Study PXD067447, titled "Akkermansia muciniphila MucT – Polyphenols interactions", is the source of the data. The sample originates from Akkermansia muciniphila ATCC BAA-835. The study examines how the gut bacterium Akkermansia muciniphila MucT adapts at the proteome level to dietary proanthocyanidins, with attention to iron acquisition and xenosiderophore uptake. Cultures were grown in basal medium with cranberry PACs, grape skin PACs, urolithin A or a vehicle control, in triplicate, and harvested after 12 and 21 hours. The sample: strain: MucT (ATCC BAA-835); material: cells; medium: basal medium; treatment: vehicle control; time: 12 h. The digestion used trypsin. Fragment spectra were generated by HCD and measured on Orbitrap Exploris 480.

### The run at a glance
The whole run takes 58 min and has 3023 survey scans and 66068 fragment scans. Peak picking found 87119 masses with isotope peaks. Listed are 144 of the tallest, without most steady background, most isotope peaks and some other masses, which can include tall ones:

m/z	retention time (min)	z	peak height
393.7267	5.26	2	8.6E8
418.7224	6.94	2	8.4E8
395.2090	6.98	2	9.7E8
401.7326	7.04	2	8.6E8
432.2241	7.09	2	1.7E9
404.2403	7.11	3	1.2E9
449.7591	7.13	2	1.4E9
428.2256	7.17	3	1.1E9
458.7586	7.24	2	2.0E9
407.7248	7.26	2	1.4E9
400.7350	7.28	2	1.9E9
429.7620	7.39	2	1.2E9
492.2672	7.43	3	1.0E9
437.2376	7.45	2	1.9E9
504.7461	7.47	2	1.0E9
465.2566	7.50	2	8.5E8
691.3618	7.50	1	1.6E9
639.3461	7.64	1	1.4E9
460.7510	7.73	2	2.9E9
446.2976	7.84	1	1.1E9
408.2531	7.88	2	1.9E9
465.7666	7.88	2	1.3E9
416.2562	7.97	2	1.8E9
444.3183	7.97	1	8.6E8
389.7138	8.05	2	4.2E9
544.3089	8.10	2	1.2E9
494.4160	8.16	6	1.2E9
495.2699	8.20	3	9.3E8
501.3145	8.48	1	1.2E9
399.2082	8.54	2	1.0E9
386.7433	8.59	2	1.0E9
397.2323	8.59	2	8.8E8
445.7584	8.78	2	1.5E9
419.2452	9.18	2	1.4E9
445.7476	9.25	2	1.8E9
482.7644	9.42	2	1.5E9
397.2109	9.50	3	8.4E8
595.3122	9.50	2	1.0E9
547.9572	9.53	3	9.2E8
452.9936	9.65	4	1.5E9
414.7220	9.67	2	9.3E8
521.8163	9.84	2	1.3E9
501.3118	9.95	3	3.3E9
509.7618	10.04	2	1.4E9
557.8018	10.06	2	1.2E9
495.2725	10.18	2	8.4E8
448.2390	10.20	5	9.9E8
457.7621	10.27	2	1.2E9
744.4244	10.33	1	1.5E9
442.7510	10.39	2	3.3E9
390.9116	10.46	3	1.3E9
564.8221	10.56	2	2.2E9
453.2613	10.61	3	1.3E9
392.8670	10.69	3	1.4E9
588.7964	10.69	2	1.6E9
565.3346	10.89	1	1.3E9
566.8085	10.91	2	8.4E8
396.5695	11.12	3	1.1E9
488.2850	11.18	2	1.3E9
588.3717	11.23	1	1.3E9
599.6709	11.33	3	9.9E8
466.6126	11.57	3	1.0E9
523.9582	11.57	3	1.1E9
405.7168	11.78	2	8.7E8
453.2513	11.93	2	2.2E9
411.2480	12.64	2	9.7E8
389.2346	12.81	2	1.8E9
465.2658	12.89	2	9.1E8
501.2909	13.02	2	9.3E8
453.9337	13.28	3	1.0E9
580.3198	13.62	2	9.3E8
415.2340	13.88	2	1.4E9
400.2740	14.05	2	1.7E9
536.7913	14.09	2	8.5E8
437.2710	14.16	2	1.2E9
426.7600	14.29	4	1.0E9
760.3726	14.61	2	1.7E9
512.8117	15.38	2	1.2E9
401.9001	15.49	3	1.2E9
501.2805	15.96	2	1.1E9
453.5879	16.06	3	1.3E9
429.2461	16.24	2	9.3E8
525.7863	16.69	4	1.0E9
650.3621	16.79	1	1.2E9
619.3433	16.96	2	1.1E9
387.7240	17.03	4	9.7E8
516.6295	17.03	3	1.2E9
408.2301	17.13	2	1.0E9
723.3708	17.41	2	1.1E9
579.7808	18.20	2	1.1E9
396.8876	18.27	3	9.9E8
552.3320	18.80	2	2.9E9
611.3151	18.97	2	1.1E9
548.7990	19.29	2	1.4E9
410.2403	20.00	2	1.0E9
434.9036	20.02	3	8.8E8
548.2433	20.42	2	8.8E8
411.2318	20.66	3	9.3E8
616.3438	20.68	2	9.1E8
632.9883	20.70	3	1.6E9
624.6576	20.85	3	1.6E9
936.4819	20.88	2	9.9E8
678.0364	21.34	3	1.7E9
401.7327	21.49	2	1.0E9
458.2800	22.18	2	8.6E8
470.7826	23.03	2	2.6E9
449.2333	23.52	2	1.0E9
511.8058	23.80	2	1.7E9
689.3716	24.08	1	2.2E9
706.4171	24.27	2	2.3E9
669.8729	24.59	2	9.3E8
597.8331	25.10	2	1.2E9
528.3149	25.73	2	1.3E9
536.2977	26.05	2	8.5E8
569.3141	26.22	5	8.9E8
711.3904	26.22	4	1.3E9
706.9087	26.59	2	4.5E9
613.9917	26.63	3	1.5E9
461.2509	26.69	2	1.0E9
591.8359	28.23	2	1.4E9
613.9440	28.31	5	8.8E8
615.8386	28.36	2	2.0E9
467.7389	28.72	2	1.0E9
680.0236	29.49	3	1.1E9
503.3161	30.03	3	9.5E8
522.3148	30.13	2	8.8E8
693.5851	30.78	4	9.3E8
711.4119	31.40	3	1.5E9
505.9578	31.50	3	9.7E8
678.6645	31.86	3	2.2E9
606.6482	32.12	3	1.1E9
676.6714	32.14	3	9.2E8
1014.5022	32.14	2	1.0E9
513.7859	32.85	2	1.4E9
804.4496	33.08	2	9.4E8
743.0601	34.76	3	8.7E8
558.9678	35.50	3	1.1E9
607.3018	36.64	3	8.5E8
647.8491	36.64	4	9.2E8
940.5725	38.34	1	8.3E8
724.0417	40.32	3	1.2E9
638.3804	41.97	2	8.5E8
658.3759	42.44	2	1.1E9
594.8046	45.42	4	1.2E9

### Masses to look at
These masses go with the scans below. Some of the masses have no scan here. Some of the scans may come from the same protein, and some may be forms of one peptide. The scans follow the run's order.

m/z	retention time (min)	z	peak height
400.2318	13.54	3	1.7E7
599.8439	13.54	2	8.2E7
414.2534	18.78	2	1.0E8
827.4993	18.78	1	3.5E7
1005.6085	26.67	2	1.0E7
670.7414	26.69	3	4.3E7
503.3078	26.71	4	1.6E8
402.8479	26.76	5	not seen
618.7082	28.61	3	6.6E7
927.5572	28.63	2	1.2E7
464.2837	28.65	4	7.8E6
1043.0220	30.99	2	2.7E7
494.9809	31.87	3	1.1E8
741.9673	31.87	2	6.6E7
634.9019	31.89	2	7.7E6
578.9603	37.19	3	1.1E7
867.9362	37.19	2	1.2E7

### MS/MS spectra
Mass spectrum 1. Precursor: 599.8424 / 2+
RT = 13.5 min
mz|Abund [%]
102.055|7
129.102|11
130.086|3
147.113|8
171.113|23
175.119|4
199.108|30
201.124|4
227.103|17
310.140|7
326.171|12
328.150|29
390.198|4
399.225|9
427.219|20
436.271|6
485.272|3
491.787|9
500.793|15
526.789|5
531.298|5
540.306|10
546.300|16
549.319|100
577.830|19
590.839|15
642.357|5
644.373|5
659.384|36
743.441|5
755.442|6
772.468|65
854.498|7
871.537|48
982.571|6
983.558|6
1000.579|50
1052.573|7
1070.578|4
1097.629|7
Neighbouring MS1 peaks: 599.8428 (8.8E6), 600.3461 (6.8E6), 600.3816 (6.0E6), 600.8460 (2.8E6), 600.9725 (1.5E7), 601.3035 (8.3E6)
Peak labels: 147.113 y1 +K, 390.198 y3 +NE, 546.300 y4 +R, 659.384 y5 +I, 772.468 y6 +I, 871.537 y7 +V, 436.271 y7^2+, 1000.579 y8 +E, 500.793 y8^2+, 1097.629 y9 +P, 549.319 y9^2+, 199.108 b2 +TP, 328.150 b3 +E, 427.219 b4 +V, 540.306 b5 +I, 1052.573 b9, 526.789 b9^2+, 129.102 y1-H2O, 130.086 y1-NH3, 642.357 y5-NH3, 755.442 y6-NH3, 982.571 y8-H2O, 983.558 y8-NH3, 491.787 y8-H2O^2+, 310.140 b3-H2O, 171.113 a2, 399.225 a4, 590.839 precursor-H2O^2+, 227.103 internal PE, 326.171 internal PEV, 102.055 Imm-E
Rank 1: TPEVIIRNEK, 0.99

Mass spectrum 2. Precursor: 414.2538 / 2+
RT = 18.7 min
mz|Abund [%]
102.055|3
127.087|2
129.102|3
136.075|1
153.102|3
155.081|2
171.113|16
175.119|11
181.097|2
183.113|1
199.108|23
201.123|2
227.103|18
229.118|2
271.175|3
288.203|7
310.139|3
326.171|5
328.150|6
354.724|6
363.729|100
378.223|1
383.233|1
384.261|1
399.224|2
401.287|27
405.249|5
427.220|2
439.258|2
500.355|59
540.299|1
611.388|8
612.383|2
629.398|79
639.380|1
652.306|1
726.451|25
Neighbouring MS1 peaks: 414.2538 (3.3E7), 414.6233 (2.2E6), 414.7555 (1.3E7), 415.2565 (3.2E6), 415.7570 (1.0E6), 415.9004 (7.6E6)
Against scan 1, the neutral mass is about 371.18 Da lighter. Shared peaks include that scan's b2, b3, b4 and b5. Moved by the same mass: scan 1's y4 to 175.119 (y1 here), y5 to 288.203 (y2 here), y6 to 401.287 (y3 here), y7 to 500.355 (y4 here), y8 to 629.398 (y5 here).
Peak labels: 175.119 y1 +R, 288.203 y2 +I, 401.287 y3 +I, 500.355 y4 +V, 629.398 y5 +E, 726.451 y6 +P, 363.729 y6^2+, 199.108 b2 +TP, 328.150 b3 +E, 427.220 b4 +V, 540.299 b5 +I, 271.175 y2-NH3, 384.261 y3-NH3, 611.388 y5-H2O, 354.724 y6-H2O^2+, 181.097 b2-H2O, 310.139 b3-H2O, 171.113 a2, 399.224 a4, 405.249 precursor-H2O^2+, 201.123 internal EV-CO, 227.103 internal PE, 229.118 internal EV, 326.171 internal PEV, 439.258 internal PEVI, 102.055 Imm-E
Rank 1: TPEVIIR, 0.99

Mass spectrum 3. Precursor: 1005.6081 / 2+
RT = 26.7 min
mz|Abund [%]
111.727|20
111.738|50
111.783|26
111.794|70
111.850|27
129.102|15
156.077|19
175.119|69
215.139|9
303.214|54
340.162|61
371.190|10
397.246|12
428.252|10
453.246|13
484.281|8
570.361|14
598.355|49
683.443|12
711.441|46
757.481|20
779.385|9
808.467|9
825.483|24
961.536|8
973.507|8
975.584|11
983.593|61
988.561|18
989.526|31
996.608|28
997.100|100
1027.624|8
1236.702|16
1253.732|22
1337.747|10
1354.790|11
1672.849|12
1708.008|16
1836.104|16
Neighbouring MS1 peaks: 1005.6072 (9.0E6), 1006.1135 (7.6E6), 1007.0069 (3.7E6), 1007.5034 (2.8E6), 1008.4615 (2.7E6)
Peak labels: 175.119 y1 +R, 303.214 y2 +K, 1027.624 y8, 1253.732 y10 +PE, 1354.790 y11 +T, 215.139 b2 +TL, 757.481 b7, 983.593 b9 +PE, 1708.008 b15, 1836.104 b16 +K, 1236.702 y10-NH3, 1337.747 y11-NH3, 397.246 b4-H2O, 996.608 precursor-H2O^2+, 997.100 precursor-NH3^2+
Rank 1: TLLSLKTPEVIIRNEKR, 0.90
Likely co-fragmented peptide: VIVSMKEADGEDSVVIPSH (2+), giving 156.077 y1, 340.162 y3, 453.246 y4, 973.507 b9, 1672.849 b16

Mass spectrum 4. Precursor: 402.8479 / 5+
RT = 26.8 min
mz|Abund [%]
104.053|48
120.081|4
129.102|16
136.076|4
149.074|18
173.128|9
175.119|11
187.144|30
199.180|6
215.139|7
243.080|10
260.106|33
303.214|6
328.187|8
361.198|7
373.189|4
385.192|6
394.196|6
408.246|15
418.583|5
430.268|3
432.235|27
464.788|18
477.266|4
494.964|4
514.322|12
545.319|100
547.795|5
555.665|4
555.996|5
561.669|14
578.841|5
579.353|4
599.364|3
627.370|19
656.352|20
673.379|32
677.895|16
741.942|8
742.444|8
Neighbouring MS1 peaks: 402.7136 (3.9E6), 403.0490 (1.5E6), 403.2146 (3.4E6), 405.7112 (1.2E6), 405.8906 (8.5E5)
The same neutral mass as scan 3, at another charge and at about the same time. Shared peaks include scan 3's b2, y1 and y2.
Peak labels: 175.119 y1 +R, 303.214 y2 +K, 408.246 y6^2+, 464.788 y7^2+ +I, 514.322 y8^2+ +V, 578.841 y9^2+ +E, 627.370 y10^2+ +P, 418.583 y10^3+, 677.895 y11^2+ +T, 741.942 y12^2+ +K, 494.964 y12^3+, 561.669 y14^3+ +SL, 599.364 y15^3+ +L, 215.139 b2 +TL, 187.144 a2, 430.268 internal SLKT, 742.444 y12^2+ iso1
Rank 1: TLLSLKTPEVIIRNEKR, 0.99

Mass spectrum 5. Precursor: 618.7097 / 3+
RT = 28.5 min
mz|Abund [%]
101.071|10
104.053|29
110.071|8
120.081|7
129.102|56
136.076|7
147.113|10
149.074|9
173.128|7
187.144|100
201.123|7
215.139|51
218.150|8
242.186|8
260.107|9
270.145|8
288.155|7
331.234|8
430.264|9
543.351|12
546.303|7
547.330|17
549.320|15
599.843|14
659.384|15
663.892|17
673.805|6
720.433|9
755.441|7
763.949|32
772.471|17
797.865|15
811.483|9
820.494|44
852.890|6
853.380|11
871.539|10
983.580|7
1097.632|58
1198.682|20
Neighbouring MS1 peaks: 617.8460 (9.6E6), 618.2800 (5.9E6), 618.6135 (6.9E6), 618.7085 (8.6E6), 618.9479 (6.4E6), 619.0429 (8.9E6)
Relative to scan 3, this peptide measures about 156.09 Da lighter. Recurring here: that scan's b2 and b9. Shifted by that mass: scan 3's y8 to 871.539 (y7 here), y10 to 1097.632 (y9 here), y11 to 1198.682 (y10 here).
Peak labels: 147.113 y1 +K, 546.303 y4 +RNE, 659.384 y5 +I, 772.471 y6 +I, 871.539 y7 +V, 1097.632 y9 +PE, 549.320 y9^2+, 1198.682 y10 +T, 599.843 y10^2+, 663.892 y11^2+ +K, 720.433 y12^2+ +L, 763.949 y13^2+ +S, 820.494 y14^2+ +L, 547.330 y14^3+, 215.139 b2 +TL, 983.580 b9, 129.102 y1-H2O, 755.441 y6-NH3, 811.483 y14-H2O^2+, 187.144 a2, 173.128 internal LS-CO, 201.123 internal LS, 242.186 internal LK, 430.264 internal SLKT
Rank 1: TLLSLKTPEVIIRNEK, 0.99

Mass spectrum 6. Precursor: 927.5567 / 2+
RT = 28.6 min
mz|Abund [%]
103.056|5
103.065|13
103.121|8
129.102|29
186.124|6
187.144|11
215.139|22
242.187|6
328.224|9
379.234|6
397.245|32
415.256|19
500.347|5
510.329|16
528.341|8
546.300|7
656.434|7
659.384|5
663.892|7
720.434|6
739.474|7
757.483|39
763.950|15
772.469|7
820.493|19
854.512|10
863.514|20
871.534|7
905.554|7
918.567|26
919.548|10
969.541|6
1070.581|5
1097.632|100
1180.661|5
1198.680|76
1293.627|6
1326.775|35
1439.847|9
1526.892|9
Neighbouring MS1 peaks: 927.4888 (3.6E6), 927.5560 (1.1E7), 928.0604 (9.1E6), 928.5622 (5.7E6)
Same neutral mass as scan 5, at another charge and at about the same time. The peaks in common include scan 5's y6, y7, y9, y10, y11^2+, y12^2+, y13^2+ and y14^2+.
Peak labels: 546.300 y4, 659.384 y5 +I, 772.469 y6 +I, 871.534 y7 +V, 1097.632 y9 +PE, 1198.680 y10 +T, 1326.775 y11 +K, 663.892 y11^2+, 720.434 y12^2+ +L, 1526.892 y13 +S, 763.950 y13^2+, 820.493 y14^2+ +L, 215.139 b2 +TL, 328.224 b3 +L, 415.256 b4 +S, 528.341 b5 +L, 656.434 b6 +K, 757.483 b7 +T, 854.512 b15^2+, 129.102 y1-H2O, 1180.661 y10-H2O, 397.245 b4-H2O, 510.329 b5-H2O, 739.474 b7-H2O, 187.144 a2, 500.347 a5, 242.187 internal LK
Rank 1: TLLSLKTPEVIIRNEK, 0.99

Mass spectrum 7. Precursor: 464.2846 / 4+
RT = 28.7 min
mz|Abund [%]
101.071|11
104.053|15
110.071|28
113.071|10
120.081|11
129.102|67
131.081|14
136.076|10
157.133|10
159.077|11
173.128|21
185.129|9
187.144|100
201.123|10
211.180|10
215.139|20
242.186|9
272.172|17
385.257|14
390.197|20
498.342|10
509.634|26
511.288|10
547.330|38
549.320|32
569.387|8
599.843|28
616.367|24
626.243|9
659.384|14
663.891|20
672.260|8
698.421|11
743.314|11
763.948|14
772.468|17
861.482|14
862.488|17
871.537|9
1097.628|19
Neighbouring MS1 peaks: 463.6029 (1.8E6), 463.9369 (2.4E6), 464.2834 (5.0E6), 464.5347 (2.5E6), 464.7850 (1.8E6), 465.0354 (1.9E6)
The same neutral mass as scan 5, in a different charge state and at about the same time. Recurring here: scan 5's y6, y7, y9, y9^2+, y10^2+, y11^2+, y13^2+ and y14^3+.
Peak labels: 390.197 y3 +NEK, 659.384 y5 +IR, 772.468 y6 +I, 871.537 y7 +V, 1097.628 y9 +PE, 549.320 y9^2+, 599.843 y10^2+ +T, 663.891 y11^2+ +K, 763.948 y13^2+ +SL, 509.634 y13^3+, 547.330 y14^3+ +L, 215.139 b2 +TL, 129.102 y1-H2O, 187.144 a2, 173.128 internal LS-CO, 201.123 internal LS, 242.186 internal LK
Rank 1: TLLSLKTPEVIIRNEK, 0.99

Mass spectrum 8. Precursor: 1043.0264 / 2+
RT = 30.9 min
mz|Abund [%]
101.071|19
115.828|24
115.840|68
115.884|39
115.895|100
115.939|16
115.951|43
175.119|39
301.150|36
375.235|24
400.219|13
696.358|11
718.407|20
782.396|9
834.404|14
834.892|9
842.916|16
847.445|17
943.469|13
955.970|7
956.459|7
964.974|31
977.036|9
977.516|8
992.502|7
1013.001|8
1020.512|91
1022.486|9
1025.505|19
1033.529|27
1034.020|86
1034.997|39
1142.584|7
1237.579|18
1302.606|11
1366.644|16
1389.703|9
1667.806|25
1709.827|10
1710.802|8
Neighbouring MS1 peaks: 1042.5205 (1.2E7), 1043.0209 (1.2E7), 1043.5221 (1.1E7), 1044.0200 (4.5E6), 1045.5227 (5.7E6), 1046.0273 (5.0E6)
Peak labels: 175.119 y1 +R, 1142.584 y10, 842.916 y15^2+, 964.974 y17^2+ +ML, 943.469 b8, 955.970 b17^2+, 1667.806 y15-NH3, 834.404 y15-NH3^2+, 956.459 y17-NH3^2+, 1034.020 precursor-H2O^2+, 101.071 Imm-Q
Rank 1: RMLQEAVDALFDNGRHGR, 0.90
Likely co-fragmented peptide: TAQVPREYYEELTETVR (2+), giving 301.150 b3, 375.235 y3, 400.219 b4, 718.407 y6, 1237.579 b10

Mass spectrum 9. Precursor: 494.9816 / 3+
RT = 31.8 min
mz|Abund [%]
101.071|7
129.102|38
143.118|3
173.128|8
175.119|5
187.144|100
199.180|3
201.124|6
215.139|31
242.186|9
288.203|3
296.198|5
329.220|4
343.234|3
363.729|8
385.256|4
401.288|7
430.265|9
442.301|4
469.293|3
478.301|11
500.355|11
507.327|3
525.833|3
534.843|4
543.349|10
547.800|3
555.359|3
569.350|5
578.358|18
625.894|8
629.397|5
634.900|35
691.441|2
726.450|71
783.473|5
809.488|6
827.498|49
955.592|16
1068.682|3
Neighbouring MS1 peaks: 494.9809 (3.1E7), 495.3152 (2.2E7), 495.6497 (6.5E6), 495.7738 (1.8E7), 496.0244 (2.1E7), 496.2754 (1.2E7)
Against scan 6, the neutral mass is about 371.18 Da lighter. Shared peaks include that scan's b2. Moved by the same mass: scan 6's y4 to 175.119 (y1 here), y5 to 288.203 (y2 here), y6 to 401.288 (y3 here), y7 to 500.355 (y4 here), y9 to 726.450 (y6 here).
Peak labels: 175.119 y1 +R, 288.203 y2 +I, 401.288 y3 +I, 500.355 y4 +V, 629.397 y5 +E, 726.450 y6 +P, 363.729 y6^2+, 827.498 y7 +T, 955.592 y8 +K, 478.301 y8^2+, 1068.682 y9 +L, 534.843 y9^2+, 578.358 y10^2+ +S, 634.900 y11^2+ +L, 691.441 y12^2+ +L, 215.139 b2 +TL, 809.488 y7-H2O, 469.293 y8-H2O^2+, 525.833 y9-H2O^2+, 569.350 y10-H2O^2+, 625.894 y11-H2O^2+, 187.144 a2, 173.128 internal LS-CO, 201.124 internal LS, 242.186 internal LK, 329.220 internal SLK, 343.234 internal LKT, 430.265 internal SLKT, 442.301 internal LSLK
Rank 1: TLLSLKTPEVIIR, 0.99

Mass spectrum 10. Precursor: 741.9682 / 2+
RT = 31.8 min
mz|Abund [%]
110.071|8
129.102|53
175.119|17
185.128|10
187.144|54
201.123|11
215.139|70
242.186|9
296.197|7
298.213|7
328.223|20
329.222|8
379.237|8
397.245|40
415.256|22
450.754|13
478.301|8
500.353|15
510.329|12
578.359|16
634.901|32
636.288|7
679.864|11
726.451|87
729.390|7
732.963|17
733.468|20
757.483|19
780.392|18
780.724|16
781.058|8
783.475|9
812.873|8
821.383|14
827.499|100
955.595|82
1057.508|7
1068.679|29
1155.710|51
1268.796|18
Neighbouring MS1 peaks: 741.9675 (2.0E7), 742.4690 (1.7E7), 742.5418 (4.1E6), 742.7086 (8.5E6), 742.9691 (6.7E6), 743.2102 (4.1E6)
The same neutral mass as scan 9, in a different charge state and at about the same time. The peaks in common include scan 9's y4, y6, y7, y8, y8^2+, y9, y10^2+ and y11^2+.
Peak labels: 175.119 y1 +R, 500.353 y4 +VII, 726.451 y6 +PE, 827.499 y7 +T, 955.595 y8 +K, 478.301 y8^2+, 1068.679 y9 +L, 1155.710 y10 +S, 578.359 y10^2+, 1268.796 y11 +L, 634.901 y11^2+, 215.139 b2 +TL, 328.223 b3 +L, 415.256 b4 +S, 757.483 b7 +LKT, 397.245 b4-H2O, 510.329 b5-H2O, 187.144 a2, 732.963 precursor-H2O^2+, 201.123 internal LS, 242.186 internal LK, 733.468 precursor-H2O^2+ iso1
Rank 1: TLLSLKTPEVIIR, 0.99

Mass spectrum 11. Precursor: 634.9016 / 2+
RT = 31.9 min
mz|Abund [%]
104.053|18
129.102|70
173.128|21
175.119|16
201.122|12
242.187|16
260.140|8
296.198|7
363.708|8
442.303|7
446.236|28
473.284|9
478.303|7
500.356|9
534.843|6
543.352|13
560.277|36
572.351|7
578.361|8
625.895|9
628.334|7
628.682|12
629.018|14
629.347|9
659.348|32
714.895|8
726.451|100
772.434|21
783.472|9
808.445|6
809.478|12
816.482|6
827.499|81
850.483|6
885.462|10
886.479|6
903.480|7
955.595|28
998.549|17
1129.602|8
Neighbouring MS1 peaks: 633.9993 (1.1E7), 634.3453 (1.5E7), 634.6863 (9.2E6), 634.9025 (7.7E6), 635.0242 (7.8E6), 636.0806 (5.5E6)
Relative to scan 10, this peptide measures about 214.13 Da lighter. The two peak together, so the shorter may have broken off the longer in the ion source. Shared peaks include scan 10's y1, y4, y6, y7, y8, y8^2+ and y10^2+. Shifted by that mass: that scan's b4 to 201.122 (b2 here), b7 to 543.352 (b5 here).
Peak labels: 175.119 y1 +R, 500.356 y4 +VII, 726.451 y6 +PE, 827.499 y7 +T, 955.595 y8 +K, 478.303 y8^2+, 534.843 y9^2+ +L, 578.361 y10^2+ +S, 201.122 b2 +LS, 442.303 b4 +LK, 543.352 b5 +T, 296.198 b3-H2O, 173.128 a2, 625.895 precursor-H2O^2+, 242.187 internal LK
Rank 1: LSLKTPEVIIR, 0.99

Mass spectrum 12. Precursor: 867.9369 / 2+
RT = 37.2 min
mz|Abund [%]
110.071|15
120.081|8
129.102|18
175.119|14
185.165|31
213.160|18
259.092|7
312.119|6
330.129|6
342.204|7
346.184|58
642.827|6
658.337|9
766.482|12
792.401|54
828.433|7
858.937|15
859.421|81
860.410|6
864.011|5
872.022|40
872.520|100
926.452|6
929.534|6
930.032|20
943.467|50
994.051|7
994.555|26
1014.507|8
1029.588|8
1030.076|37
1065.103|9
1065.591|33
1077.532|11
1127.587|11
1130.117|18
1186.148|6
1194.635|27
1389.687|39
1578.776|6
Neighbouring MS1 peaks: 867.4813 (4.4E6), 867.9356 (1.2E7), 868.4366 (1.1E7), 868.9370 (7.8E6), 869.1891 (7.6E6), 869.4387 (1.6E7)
Relative to scan 8, the neutral mass is about 350.18 Da lighter. Shared peaks include that scan's b8 and y1. Moved by the same mass: scan 8's y10 to 792.401 (y7 here).
Peak labels: 175.119 y1 +R, 346.184 y3 +NG, 792.401 y7, 1077.532 y10 +AVD, 658.337 b5, 828.433 b7 +AV, 943.467 b8 +D, 1014.507 b9 +A, 1127.587 b10 +L, 1389.687 b12 +FD, 858.937 precursor-H2O^2+, 859.421 precursor-NH3^2+, 120.081 Imm-F
Rank 1: RMLQEAVDALFDNGR, 0.99

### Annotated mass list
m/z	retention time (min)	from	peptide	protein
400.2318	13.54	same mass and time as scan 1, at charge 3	TPEVIIRNEK	rpoC
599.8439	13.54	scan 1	TPEVIIRNEK	rpoC
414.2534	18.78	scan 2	TPEVIIR	rpoC
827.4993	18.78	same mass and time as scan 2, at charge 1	TPEVIIR	rpoC
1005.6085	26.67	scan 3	TLLSLKTPEVIIRNEKR	rpoC
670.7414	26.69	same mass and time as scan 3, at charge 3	TLLSLKTPEVIIRNEKR	rpoC
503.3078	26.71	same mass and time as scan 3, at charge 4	TLLSLKTPEVIIRNEKR	rpoC
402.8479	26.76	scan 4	TLLSLKTPEVIIRNEKR	rpoC
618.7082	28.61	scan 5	TLLSLKTPEVIIRNEK	rpoC
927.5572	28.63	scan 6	TLLSLKTPEVIIRNEK	rpoC
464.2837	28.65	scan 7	TLLSLKTPEVIIRNEK	rpoC
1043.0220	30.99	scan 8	RMLQEAVDALFDNGRHGR	rpoC
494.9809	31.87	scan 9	TLLSLKTPEVIIR	rpoC
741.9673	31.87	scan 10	TLLSLKTPEVIIR	rpoC
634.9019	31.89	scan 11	LSLKTPEVIIR	rpoC
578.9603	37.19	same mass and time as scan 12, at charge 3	RMLQEAVDALFDNGR	rpoC
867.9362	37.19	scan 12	RMLQEAVDALFDNGR	rpoC

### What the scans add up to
- Scans 1, 2, 3, 4, 5, 6, 7, 8, 9, 10, 11 and 12: 8 peptides of DNA-directed RNA polymerase subunit beta' (rpoC, B2UQY1). These scans cover residues 285-318 of its 1398 residues.